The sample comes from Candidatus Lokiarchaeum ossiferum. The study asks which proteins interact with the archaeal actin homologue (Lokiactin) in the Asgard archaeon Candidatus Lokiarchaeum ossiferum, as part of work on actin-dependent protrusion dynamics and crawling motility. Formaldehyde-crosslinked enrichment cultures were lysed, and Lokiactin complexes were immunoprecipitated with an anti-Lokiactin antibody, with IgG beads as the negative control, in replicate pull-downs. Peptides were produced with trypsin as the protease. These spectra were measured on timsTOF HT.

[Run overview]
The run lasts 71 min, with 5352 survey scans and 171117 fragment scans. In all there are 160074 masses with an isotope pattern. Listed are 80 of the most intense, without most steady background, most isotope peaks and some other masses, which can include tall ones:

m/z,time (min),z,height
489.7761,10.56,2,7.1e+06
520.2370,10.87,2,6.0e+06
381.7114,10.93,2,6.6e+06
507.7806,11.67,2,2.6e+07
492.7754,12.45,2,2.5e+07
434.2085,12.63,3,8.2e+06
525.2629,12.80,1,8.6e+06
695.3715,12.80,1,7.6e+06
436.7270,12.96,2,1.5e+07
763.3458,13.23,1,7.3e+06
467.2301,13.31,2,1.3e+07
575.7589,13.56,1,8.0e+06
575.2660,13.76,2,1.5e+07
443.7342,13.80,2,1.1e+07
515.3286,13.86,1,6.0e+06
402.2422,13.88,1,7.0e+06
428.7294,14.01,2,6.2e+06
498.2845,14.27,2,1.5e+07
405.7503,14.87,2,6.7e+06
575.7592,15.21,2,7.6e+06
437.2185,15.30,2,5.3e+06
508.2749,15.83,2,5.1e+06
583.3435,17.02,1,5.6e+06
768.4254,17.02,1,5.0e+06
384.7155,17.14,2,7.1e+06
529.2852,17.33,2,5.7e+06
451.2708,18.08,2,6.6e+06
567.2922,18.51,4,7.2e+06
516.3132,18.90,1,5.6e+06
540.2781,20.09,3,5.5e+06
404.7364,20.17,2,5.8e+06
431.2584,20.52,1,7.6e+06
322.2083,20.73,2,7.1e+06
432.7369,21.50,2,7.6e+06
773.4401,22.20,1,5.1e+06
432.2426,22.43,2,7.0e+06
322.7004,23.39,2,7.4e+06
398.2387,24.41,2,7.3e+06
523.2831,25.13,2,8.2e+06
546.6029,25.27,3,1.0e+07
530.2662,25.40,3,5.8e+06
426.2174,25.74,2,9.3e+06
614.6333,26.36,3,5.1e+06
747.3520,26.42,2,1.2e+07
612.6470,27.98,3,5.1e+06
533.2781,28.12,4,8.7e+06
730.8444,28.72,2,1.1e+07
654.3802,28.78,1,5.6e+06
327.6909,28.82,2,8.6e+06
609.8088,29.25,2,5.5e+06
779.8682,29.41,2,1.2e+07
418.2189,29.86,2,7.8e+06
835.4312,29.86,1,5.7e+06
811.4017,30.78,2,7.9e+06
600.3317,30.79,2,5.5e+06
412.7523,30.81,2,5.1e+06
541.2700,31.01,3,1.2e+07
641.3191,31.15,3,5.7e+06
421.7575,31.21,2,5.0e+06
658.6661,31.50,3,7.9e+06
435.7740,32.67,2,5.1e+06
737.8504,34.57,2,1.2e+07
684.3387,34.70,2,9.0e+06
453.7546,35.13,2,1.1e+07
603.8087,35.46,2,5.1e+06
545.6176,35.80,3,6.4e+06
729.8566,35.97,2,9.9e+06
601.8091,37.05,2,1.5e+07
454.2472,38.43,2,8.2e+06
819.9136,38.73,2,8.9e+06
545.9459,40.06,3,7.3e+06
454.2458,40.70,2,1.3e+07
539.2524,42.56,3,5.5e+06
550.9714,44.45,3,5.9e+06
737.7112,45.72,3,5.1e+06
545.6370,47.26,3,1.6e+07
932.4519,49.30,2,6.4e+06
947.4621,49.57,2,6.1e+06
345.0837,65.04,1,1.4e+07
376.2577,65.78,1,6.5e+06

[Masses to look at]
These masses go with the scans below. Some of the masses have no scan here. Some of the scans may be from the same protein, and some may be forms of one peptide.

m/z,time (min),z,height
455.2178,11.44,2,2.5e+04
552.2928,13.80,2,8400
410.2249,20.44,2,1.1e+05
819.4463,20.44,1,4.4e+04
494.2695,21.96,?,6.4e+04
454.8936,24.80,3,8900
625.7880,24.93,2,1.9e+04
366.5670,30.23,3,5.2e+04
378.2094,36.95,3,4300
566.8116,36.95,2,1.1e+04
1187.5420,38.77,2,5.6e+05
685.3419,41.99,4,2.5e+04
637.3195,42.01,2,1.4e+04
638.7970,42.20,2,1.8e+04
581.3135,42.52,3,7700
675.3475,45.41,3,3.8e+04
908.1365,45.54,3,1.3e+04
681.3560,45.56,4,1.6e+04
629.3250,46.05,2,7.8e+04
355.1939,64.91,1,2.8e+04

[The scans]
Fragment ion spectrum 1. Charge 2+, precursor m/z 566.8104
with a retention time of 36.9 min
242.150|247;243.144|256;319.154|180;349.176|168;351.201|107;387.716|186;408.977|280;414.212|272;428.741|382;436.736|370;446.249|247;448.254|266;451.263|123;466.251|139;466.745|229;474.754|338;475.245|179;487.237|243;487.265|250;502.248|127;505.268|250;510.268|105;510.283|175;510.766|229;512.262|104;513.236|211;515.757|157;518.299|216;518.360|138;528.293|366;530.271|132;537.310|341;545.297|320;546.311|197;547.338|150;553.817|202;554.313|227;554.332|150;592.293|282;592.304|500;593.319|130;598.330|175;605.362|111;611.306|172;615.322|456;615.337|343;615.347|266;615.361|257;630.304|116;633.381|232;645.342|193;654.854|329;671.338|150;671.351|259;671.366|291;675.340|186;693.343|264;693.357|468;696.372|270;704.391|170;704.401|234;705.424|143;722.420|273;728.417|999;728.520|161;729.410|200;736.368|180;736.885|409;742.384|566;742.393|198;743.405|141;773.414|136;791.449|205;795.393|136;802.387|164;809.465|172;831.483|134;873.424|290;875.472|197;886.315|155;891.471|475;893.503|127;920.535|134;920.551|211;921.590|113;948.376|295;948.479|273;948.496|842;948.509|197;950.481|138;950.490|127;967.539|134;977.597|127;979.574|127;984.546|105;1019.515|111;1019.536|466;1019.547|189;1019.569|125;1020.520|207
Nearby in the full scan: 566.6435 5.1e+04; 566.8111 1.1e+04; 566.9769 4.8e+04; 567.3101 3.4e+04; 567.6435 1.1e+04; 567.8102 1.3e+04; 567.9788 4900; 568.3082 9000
Assignments:
b3	242.15
y7 2+	446.25
internal-ISHL	451.26
y8 2+	474.75
y9 2+	510.27
y4-H2O	510.28
b5	518.30
y4	528.29
y5	615.32
y6	728.42
b7	742.38
y7	891.47
y8	948.50
y9	1019.54
Sequence: IAGYISHLMK (prob. 99%)

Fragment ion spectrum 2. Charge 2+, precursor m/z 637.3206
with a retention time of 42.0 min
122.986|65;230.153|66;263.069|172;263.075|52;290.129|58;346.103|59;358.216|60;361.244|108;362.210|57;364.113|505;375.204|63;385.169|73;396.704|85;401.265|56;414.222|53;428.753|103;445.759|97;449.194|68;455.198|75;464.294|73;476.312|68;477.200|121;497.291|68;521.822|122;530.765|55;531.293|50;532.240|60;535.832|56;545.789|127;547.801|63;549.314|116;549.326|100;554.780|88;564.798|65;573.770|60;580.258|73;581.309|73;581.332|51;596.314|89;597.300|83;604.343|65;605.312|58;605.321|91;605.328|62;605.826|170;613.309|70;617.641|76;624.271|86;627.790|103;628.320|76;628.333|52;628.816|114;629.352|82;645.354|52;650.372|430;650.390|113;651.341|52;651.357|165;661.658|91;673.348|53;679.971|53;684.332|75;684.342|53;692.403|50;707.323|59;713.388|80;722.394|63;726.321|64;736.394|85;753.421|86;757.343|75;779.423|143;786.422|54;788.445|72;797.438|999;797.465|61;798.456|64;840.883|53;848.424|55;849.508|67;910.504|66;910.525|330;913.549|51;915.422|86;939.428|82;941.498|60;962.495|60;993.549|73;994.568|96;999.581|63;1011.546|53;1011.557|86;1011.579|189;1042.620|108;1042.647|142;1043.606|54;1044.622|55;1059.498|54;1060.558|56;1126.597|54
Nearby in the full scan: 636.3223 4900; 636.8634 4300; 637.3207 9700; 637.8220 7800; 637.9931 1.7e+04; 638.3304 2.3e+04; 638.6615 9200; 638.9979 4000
Assignments:
b2	263.07
b3-H2O	346.10
y3	361.24
internal-TLF	362.21
b3	364.11
b4	477.20
y5	549.33
prec-CH4SO 2+	605.32
b5	624.27
prec-H2O 2+	628.32
y6	650.37
y7-H2O	779.42
y7	797.44
y8	910.53
y9	1011.58
y10	1126.60
Sequence: M(+15.99)DTLFTSTLTK (prob. 99%)

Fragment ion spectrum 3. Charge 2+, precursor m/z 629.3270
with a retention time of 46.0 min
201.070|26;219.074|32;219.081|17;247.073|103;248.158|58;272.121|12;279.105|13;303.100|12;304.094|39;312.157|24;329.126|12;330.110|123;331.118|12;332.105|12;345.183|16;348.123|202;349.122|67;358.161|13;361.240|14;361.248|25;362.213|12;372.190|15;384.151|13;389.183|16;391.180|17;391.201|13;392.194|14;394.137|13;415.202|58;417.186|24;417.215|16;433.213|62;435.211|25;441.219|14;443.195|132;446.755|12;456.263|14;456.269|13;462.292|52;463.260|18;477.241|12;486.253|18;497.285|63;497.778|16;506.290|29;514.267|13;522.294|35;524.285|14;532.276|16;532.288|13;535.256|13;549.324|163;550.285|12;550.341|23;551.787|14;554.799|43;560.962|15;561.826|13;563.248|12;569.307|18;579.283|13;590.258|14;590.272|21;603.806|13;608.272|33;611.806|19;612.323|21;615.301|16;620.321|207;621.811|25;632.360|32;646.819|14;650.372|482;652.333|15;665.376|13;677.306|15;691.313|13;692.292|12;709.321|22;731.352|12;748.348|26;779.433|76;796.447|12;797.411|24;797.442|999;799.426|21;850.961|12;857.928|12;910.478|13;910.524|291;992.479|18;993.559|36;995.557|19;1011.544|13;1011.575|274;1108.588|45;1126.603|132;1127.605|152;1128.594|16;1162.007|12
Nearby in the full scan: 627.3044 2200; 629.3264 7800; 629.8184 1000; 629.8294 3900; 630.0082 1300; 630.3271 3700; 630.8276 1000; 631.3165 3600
Against scan 2, the neutral mass is about 15.99 Da lighter. The peaks in common include scan 2's y3, y5, y6, y7, y8, y9 and y10. Shifted by that mass: that scan's b3 to 348.12, b5 to 608.27.
Assignments:
a2	219.08
b2	247.07
y2	248.16
b3-H2O	330.11
b3	348.12
y3	361.25
b4-H2O	443.20
y8-H2O 2+	446.76
y4	462.29
y9-H2O 2+	497.29
y9-NH3 2+	497.78
y9 2+	506.29
y5	549.32
y10-H2O 2+	554.80
b5-H2O	590.26
b5	608.27
prec-H2O 2+	620.32
y6-H2O	632.36
y6	650.37
b6-H2O	691.31
b6	709.32
y7-H2O	779.43
y7	797.44
y8	910.52
b9-H2O	992.48
y9-H2O	993.56
y9	1011.58
y10-H2O	1108.59
y10	1126.60
y10 iso1	1127.61
Sequence: MDTLFTSTLTK (prob. 99%)

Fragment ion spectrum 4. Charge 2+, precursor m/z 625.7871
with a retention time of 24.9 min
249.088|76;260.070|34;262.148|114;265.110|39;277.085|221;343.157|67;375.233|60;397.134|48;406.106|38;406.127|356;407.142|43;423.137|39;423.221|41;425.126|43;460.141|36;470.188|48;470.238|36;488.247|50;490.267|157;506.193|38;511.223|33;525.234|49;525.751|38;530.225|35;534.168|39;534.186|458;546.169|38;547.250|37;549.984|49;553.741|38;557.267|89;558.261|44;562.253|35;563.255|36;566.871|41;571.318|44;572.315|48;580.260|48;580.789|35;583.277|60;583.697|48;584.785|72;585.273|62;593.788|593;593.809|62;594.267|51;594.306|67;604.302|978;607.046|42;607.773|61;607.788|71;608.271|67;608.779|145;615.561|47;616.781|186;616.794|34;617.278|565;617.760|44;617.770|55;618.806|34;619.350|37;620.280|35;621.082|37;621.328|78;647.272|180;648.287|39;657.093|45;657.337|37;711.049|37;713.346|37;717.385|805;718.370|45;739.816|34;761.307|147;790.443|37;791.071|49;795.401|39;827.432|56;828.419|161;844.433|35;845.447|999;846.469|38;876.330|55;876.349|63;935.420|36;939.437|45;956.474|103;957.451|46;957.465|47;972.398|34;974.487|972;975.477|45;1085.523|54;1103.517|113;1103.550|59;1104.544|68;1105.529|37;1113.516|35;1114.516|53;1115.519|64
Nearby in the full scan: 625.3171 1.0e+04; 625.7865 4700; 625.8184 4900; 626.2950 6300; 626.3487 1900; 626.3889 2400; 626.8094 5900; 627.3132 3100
Assignments:
a2	249.09
y2	262.15
b2	277.09
y3	375.23
b3	406.13
y7 2+	423.22
b4-CH4SO	470.19
y4	490.27
a4	506.19
b4	534.19
prec-CH4SO 2+	593.79
y5	604.30
prec-H2O 2+	616.78
prec-NH3 2+	617.28
b5	647.27
y6	717.39
b6	761.31
y7-H2O	827.43
y7-NH3	828.42
y7	845.45
b7	876.35
y8-H2O	956.47
y8-NH3	957.47
b8-NH3	972.40
y8	974.49
y9-H2O	1085.52
y9	1103.52
Sequence: M(+15.99)EEQLNDISR (prob. 99%)

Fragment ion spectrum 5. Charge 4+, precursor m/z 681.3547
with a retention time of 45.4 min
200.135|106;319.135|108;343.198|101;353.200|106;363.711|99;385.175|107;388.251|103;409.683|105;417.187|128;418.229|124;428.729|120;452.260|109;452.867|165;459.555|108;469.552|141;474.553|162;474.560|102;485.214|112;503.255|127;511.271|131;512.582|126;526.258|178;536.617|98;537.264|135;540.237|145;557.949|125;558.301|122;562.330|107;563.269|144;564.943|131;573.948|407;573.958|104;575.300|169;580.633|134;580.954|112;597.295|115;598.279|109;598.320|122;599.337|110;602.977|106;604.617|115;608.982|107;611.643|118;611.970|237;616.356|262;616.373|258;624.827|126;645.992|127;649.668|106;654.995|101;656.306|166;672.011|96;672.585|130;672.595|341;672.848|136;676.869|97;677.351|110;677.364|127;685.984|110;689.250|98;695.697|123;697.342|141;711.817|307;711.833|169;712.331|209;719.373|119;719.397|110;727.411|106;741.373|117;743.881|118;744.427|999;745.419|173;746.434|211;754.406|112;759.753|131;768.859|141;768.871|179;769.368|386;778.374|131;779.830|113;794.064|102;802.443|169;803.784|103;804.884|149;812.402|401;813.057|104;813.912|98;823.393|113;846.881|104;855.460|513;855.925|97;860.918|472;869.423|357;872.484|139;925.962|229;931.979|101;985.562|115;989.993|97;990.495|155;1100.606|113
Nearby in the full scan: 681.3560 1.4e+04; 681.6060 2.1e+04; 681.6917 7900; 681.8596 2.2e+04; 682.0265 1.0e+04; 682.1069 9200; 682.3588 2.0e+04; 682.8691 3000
Assignments:
b3	343.20
y6-H2O 2+	363.71
y3	388.25
b5-NH3	526.26
y5-NH3	599.34
y5	616.37
b11 2+	656.31
b12-NH3 2+	711.83
b12-NH3 2+ iso1	712.33
y6-NH3	727.41
y6	744.43
y20 3+	794.06
b14 2+	812.40
y7-NH3	855.46
b15-NH3 2+	860.92
b15 2+	869.42
y7	872.48
b16 2+	925.96
y8	985.56
b17 2+	989.99
b17 2+ iso1	990.50
Sequence: QITAEREQMHSQLANLQQDLLQK (prob. 90%)

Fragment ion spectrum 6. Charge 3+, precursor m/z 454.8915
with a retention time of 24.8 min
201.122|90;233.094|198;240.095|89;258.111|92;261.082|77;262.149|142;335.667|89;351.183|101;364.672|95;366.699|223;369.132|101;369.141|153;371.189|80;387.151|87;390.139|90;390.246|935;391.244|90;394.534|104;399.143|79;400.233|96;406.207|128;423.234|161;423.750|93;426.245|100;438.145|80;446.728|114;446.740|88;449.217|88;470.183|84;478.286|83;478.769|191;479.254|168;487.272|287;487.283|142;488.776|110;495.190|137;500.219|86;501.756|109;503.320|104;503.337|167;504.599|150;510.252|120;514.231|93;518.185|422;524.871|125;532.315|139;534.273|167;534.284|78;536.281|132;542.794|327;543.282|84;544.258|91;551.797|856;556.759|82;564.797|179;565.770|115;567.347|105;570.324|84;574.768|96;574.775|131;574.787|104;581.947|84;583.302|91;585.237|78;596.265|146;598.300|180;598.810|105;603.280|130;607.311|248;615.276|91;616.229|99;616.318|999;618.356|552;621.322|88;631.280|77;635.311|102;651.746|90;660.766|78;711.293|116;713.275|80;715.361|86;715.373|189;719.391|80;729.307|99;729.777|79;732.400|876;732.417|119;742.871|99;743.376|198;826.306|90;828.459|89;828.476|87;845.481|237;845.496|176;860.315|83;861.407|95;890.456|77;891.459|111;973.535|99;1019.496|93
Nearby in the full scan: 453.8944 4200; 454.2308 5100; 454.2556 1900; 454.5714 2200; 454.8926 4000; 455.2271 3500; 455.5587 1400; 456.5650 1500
Assignments:
internal-IS	201.12
a2	233.09
y6 2+	366.70
internal-EEQ-H2O	369.14
internal-EQL	371.19
internal-EEQ	387.15
b3	390.14
y3	390.25
prec-NH3 3+	449.22
y8-NH3 2+	478.77
y8 2+	487.27
y4	503.34
b4	518.19
y9-H2O 2+	542.79
y9-NH3 2+	543.28
y9 2+	551.80
a5	603.28
y10-H2O 2+	607.31
y10 2+	616.32
y5	618.36
b5	631.28
y6-NH3	715.37
y6	732.40
y7-NH3	828.46
y7	845.48
y8	973.54
Sequence: MEEQLNDISRK (prob. 99%)

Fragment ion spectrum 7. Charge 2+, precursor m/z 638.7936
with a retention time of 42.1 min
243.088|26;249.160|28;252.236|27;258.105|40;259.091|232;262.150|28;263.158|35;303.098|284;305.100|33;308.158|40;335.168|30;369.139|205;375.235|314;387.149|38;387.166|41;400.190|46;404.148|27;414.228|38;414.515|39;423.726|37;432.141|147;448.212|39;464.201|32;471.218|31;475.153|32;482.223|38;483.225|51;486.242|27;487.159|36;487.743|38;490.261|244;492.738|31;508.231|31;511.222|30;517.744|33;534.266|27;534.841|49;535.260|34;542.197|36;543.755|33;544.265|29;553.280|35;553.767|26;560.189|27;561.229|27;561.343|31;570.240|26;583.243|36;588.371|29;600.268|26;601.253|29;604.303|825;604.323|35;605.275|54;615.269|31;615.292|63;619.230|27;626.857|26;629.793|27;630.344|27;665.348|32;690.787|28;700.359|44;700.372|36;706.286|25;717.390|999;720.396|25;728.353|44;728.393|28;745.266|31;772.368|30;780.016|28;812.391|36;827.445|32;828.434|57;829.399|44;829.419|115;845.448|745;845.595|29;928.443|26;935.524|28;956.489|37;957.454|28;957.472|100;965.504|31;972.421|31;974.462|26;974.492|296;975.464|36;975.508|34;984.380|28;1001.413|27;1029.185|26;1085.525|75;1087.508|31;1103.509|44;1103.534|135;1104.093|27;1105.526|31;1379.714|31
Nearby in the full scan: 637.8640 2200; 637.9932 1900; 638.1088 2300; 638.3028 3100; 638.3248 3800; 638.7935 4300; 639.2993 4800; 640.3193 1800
Compared with scan 4, this peptide measures about 26.01 Da heavier. Shared peaks include that scan's y2, y3, y4, y5, y6, y7, y8 and y9. Moved by the same mass: scan 4's b2 to 303.10, b3 to 432.14.
Assignments:
internal-EE	259.09
y2	262.15
b2	303.10
internal-EEQ-H2O	369.14
y3	375.24
internal-EEQ	387.15
a3	404.15
y7-H2O 2+	414.23
b3	432.14
internal-QLND	471.22
y8 2+	487.74
y4	490.26
b4-H2O	542.20
y9-NH3 2+	543.76
y5	604.30
prec-H2O 2+	629.79
y6-NH3	700.36
y6	717.39
y7-H2O	827.45
y7-NH3	828.43
y7	845.45
y8-H2O	956.49
y8-NH3	957.47
y8	974.49
y9-H2O	1085.53
y9	1103.53
Sequence: (+42.01)-MEEQLNDISR (prob. 99%)

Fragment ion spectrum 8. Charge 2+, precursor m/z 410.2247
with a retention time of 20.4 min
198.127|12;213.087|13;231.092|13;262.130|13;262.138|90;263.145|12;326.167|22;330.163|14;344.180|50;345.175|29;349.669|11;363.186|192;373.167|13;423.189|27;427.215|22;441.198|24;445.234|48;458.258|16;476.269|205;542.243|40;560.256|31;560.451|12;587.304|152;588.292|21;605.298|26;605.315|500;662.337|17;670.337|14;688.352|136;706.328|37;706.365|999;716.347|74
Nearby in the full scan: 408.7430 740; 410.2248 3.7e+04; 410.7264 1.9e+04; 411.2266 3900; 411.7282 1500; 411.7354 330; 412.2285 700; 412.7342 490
Assignments:
y2	262.14
b3-H2O	326.17
internal-LTD	330.16
b3	344.18
y3-H2O	345.18
y3	363.19
y4-H2O	458.26
y4	476.27
y5-H2O	587.30
y5	605.32
y6-H2O	688.35
y6	706.37
Sequence: ITELTDK (prob. 99%)

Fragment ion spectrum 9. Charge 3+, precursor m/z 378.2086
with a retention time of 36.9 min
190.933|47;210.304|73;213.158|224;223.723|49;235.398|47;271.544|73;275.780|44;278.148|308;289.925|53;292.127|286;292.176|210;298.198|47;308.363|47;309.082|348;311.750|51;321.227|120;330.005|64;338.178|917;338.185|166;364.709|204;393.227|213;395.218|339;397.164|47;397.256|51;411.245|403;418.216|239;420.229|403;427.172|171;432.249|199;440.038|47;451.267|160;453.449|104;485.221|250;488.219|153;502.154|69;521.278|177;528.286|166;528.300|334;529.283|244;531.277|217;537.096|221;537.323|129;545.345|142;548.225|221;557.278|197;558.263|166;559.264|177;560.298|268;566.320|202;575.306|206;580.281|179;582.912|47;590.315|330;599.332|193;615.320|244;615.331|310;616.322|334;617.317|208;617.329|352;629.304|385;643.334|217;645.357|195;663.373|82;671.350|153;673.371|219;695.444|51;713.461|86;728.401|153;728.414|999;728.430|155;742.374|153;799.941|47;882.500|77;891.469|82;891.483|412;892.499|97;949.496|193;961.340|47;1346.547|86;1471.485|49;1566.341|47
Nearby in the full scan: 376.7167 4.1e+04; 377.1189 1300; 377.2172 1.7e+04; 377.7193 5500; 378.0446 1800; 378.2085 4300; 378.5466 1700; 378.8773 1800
The same neutral mass as scan 1, in a different charge state and at about the same time. Shared peaks include that scan's b7, y4, y5, y6 and y7.
Assignments:
y2	278.15
y6 2+	364.71
y4	528.30
y5	615.33
y6	728.41
b7	742.37
y7	891.47
Sequence: IAGYISHLMK (prob. 95%)

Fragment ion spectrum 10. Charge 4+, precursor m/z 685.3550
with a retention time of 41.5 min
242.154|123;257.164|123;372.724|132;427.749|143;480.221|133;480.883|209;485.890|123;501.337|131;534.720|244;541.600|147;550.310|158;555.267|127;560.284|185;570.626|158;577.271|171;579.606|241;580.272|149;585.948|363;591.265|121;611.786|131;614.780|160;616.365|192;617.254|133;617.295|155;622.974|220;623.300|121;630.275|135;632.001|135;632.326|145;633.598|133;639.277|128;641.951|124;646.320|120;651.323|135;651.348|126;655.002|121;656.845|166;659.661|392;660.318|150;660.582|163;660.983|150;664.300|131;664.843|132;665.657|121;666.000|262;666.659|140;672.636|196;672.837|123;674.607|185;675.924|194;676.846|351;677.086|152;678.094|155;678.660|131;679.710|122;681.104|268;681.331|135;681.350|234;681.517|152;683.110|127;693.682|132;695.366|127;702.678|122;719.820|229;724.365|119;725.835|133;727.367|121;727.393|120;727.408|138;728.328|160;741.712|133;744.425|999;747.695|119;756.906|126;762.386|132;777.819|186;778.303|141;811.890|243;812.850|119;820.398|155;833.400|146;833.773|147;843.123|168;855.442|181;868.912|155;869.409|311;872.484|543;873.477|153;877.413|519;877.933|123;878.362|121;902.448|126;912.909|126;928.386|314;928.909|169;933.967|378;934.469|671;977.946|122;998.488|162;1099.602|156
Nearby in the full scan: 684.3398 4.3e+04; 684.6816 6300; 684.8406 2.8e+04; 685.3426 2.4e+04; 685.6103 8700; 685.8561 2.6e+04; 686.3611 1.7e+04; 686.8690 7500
Against scan 5, this peptide measures about 16.00 Da heavier. Shared peaks include that scan's y5, y6 and y7. Shifted by that mass, divided by the ion's charge: scan 5's b11 2+ to 664.30, b14 2+ to 820.40, b15 2+ to 877.41, b16 2+ to 933.97.
Assignments:
b2	242.15
b12 3+	485.89
y4	501.34
y9 2+	550.31
b10-H2O 2+	611.79
y5	616.37
b16 3+	622.97
b11 2+	664.30
b17 3+	665.66
prec-NH3 4+	681.10
prec-NH3 4+ iso1	681.35
b12-NH3 2+	719.82
y6-NH3	727.39
b12 2+	728.33
y6	744.43
b14-NH3 2+	811.89
b14 2+	820.40
y7-NH3	855.44
b15-NH3 2+	868.91
b15-NH3 2+ iso1	869.41
y7	872.48
b15 2+	877.41
b16 2+	933.97
b16 2+ iso1	934.47
y9	1099.60
Sequence: QITAEREQM(+15.99)HSQLANLQQDLLQK (prob. 90%)

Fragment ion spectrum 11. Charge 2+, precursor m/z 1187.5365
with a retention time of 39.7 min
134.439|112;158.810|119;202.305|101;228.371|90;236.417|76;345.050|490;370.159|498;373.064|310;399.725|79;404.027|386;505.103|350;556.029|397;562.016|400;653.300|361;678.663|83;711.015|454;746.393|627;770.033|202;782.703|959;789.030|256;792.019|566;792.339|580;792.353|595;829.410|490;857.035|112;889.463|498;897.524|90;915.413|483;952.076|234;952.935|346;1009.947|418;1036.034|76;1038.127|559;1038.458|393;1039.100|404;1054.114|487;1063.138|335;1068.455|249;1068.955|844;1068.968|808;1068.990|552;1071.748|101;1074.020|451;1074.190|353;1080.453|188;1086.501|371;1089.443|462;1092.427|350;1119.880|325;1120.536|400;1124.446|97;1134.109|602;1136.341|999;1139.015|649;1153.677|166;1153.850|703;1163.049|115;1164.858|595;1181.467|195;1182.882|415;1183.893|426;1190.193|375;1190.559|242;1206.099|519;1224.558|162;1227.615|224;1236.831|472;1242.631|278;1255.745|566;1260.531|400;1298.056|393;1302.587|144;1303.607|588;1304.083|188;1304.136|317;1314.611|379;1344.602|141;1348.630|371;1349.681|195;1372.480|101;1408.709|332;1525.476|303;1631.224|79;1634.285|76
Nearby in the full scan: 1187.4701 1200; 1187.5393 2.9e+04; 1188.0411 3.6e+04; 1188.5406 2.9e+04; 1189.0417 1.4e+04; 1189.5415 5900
Assignments: nothing assigned
Sequence: unassigned

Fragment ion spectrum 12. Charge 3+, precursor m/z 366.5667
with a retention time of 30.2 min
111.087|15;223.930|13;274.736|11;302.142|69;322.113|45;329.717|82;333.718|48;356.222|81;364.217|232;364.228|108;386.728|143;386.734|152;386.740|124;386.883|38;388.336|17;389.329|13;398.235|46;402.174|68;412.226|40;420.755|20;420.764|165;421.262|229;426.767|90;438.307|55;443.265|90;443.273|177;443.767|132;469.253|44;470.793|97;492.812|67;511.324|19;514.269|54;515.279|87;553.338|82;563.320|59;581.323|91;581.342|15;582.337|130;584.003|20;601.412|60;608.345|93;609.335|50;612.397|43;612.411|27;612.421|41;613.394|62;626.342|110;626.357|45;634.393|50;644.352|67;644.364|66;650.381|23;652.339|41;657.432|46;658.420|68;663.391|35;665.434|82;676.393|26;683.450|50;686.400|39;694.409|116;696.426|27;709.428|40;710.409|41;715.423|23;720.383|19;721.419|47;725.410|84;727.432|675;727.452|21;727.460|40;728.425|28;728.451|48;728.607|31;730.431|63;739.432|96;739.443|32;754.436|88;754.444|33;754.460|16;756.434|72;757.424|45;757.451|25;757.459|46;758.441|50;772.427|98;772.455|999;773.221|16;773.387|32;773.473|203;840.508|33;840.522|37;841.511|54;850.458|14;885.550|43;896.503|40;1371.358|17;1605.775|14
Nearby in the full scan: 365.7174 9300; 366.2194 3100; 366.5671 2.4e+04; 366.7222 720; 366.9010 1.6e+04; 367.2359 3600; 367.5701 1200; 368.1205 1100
Assignments: nothing assigned
Sequence: no peptide assigned

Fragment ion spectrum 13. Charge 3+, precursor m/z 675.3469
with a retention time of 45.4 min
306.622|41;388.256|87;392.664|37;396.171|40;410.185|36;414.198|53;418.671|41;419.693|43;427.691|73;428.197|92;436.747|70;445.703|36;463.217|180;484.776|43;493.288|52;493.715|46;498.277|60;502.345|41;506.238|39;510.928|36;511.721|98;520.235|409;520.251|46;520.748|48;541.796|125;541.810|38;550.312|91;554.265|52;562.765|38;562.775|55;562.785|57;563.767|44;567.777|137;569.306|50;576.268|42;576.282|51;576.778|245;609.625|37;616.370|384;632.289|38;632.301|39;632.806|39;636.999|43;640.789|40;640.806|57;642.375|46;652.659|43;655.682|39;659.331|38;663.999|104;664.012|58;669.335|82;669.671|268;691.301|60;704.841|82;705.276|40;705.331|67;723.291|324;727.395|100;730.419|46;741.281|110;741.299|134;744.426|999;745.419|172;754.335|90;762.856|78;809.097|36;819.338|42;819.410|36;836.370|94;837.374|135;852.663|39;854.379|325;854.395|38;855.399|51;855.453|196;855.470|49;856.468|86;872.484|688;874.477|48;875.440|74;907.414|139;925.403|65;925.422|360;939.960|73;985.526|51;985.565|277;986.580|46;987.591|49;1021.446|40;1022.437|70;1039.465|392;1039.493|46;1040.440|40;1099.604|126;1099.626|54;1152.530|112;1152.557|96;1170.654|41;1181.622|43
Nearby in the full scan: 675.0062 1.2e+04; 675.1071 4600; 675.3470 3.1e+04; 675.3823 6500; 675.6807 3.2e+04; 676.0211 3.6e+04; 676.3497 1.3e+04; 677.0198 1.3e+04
Compared with scan 5, this peptide measures about 698.37 Da lighter. Recurring here: that scan's y3, y5, y6, y7 and y8. Moved by the same mass, divided by the ion's charge: scan 5's b14 2+ to 463.22 (b8 2+ here), b15 2+ to 520.24 (b9 2+ here), b16 2+ to 576.78 (b10 2+ here), b17 2+ to 640.81 (b11 2+ here).
Assignments:
y3	388.26
b7 2+	427.69
y7 2+	436.75
b8 2+	463.22
y8-NH3 2+	484.78
y8 2+	493.29
b9-NH3 2+	511.72
b9 2+	520.24
y9-NH3 2+	541.80
y9 2+	550.31
b10-H2O 2+	567.78
b10 2+	576.78
y5	616.37
b11-NH3 2+	632.29
b11 2+	640.81
y11 2+	642.38
prec-H2O 3+	669.34
prec-NH3 3+	669.67
b12 2+	704.84
b6-H2O	723.29
y6-NH3	727.40
b6	741.30
y6	744.43
b7-H2O	836.37
b7	854.38
y7-NH3	855.45
y7	872.48
b15 2+	875.44
b8-H2O	907.41
b8	925.42
y8	985.57
b9-H2O	1021.45
b9-NH3	1022.44
b9	1039.47
y9	1099.60
b10	1152.56
y10	1170.65
Sequence: EQMHSQLANLQQDLLQK (prob. 99%)

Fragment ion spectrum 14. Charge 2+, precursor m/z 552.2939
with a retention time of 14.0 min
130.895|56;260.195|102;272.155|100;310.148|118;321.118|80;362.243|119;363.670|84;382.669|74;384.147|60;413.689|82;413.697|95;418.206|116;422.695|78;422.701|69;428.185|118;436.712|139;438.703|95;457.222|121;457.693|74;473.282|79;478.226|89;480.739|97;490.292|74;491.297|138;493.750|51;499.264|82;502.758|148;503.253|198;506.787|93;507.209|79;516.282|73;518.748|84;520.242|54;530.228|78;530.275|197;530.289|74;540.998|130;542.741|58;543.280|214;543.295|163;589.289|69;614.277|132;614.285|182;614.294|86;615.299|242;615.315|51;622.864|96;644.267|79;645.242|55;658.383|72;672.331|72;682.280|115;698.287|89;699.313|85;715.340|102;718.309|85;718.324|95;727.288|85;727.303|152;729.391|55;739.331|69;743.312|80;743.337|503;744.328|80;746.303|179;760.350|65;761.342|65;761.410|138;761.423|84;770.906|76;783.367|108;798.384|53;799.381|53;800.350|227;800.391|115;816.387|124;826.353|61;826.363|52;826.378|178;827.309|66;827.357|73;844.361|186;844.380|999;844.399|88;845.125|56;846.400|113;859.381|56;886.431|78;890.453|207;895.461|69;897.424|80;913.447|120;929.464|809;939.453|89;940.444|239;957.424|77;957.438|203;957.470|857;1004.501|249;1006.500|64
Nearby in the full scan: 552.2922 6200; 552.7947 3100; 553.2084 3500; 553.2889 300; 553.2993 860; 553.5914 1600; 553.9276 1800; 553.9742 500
Assignments:
y2	260.20
b7-H2O 2+	413.69
b7 2+	422.70
y4	490.29
y8-H2O 2+	493.75
b4	499.26
y8 2+	502.76
prec-H2O 2+	543.28
b5	614.29
a6	715.34
b6	743.34
y6	761.41
a7	816.39
b7-H2O	826.36
b7-NH3	827.36
b7	844.38
y7	890.45
a8	929.46
b8-H2O	939.45
b8-NH3	940.44
b8	957.47
y8	1004.50
Sequence: VNERDETIK (prob. 99%)

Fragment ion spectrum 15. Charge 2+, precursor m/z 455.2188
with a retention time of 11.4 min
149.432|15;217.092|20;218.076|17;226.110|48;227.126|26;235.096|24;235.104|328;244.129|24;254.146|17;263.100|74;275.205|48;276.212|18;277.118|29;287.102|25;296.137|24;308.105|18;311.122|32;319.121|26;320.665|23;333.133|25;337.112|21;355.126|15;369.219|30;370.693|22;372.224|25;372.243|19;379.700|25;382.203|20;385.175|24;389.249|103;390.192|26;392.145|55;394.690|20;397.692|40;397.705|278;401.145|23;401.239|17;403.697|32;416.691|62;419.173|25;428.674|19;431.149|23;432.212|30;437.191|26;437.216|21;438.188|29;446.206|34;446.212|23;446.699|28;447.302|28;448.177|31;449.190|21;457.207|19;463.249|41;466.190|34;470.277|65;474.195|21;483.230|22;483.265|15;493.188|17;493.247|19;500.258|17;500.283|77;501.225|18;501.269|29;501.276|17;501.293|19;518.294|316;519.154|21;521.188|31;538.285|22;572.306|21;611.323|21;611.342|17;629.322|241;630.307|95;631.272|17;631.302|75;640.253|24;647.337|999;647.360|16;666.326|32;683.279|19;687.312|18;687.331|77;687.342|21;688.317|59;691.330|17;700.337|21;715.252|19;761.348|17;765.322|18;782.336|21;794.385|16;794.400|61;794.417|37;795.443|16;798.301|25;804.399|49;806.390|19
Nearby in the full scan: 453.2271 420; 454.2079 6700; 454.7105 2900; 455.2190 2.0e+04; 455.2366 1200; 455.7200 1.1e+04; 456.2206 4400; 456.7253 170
Assignments:
a2	235.10
b2	263.10
y2	275.21
internal-FE	277.12
y3-NH3	372.22
y3	389.25
b3	392.15
y6 2+	397.71
prec-H2O 2+	446.21
prec-NH3 2+	446.70
a4	493.19
y4-H2O	500.28
internal-EENK	501.23
y4-NH3	501.27
y4	518.29
b4	521.19
y5-H2O	629.32
y5-NH3	630.31
y5	647.34
y6	794.40
Sequence: DFEENKK (prob. 99%)

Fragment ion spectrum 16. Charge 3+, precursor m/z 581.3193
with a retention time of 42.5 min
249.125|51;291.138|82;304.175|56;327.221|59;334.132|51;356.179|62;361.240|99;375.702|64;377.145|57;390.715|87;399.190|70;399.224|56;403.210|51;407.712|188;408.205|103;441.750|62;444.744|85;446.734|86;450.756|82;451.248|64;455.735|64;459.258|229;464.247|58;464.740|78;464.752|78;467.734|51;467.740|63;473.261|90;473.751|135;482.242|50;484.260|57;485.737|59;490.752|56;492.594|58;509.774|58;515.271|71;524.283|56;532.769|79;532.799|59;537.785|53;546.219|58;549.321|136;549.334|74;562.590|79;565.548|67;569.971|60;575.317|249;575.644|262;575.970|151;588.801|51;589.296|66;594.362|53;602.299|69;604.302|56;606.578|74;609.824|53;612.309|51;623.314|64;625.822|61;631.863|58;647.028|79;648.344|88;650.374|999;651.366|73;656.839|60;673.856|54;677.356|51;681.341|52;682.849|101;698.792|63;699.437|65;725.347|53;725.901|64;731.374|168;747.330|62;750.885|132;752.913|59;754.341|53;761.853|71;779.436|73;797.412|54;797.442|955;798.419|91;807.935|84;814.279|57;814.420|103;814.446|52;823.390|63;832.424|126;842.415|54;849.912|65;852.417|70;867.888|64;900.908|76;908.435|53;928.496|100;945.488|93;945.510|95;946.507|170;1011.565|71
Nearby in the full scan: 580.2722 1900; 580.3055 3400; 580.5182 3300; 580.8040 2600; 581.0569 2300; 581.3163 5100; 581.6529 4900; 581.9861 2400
Relative to scan 3, the neutral mass is about 484.30 Da heavier. Recurring here: that scan's y3, y5, y6, y7 and y9. Shifted by that mass: scan 3's b2 to 731.37 (b6 here), b3 to 832.42 (b7 here).
Assignments:
internal-FT	249.13
y3	361.24
y7-NH3 2+	390.72
y7 2+	399.22
b7-H2O 2+	407.71
b7-NH3 2+	408.21
b8-H2O 2+	464.25
b8-NH3 2+	464.74
b8 2+	473.26
b9-H2O 2+	537.79
y5	549.32
prec-H2O 3+	575.32
prec-NH3 3+	575.64
b10-NH3 2+	588.80
y6	650.37
b12-NH3 2+	682.85
b6	731.37
y13 2+	750.89
y7-H2O	779.44
y7	797.44
b14 2+	798.42
b7-H2O	814.42
b7	832.42
b8-NH3	928.50
b8	945.51
y9	1011.57
Sequence: KIDKMDTLFTSTLTK (prob. 99%)

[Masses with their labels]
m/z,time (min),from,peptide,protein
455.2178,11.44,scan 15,DFEENKK,rps17e
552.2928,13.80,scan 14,VNERDETIK,Chromosome partition protein Smc (A0ABY6HSN6)
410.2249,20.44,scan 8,ITELTDK,Chromosome partition protein Smc (A0ABY6HSN6)
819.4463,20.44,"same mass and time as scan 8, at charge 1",ITELTDK,Chromosome partition protein Smc (A0ABY6HSN6)
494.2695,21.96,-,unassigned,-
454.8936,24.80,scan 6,MEEQLNDISRK,Chromosome partition protein Smc (A0ABY6HSN6)
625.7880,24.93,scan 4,M(+15.99)EEQLNDISR,Chromosome partition protein Smc (A0ABY6HSN6)
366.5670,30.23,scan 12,unassigned,-
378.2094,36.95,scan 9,IAGYISHLMK,rps17e
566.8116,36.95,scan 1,IAGYISHLMK,rps17e
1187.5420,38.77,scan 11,unassigned,-
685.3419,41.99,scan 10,QITAEREQM(+15.99)HSQLANLQQDLLQK,Chromosome partition protein Smc (A0ABY6HSN6)
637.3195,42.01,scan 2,M(+15.99)DTLFTSTLTK,Chromosome partition protein Smc (A0ABY6HSN6)
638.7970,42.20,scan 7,(+42.01)-MEEQLNDISR,Chromosome partition protein Smc (A0ABY6HSN6)
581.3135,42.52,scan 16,KIDKMDTLFTSTLTK,Chromosome partition protein Smc (A0ABY6HSN6)
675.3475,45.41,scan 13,EQMHSQLANLQQDLLQK,Chromosome partition protein Smc (A0ABY6HSN6)
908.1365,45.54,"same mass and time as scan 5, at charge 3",QITAEREQMHSQLANLQQDLLQK,Chromosome partition protein Smc (A0ABY6HSN6)
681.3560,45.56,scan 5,QITAEREQMHSQLANLQQDLLQK,Chromosome partition protein Smc (A0ABY6HSN6)
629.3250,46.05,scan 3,MDTLFTSTLTK,Chromosome partition protein Smc (A0ABY6HSN6)
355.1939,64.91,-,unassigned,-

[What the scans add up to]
- Scans 1, 9 and 15: 2 peptides of Small ribosomal subunit protein eS17 (rps17e, A0ABY6HSC8). These scans cover residues 27-33 and 50-59 of its 66 residues.
- Scans 2, 3, 4, 5, 6, 7, 8, 10, 13, 14 and 16: 8 peptides of Chromosome partition protein Smc (NEF87_002809, A0ABY6HSN6). These scans cover residues 1-34, 40-46 and 67-89 of its 276 residues.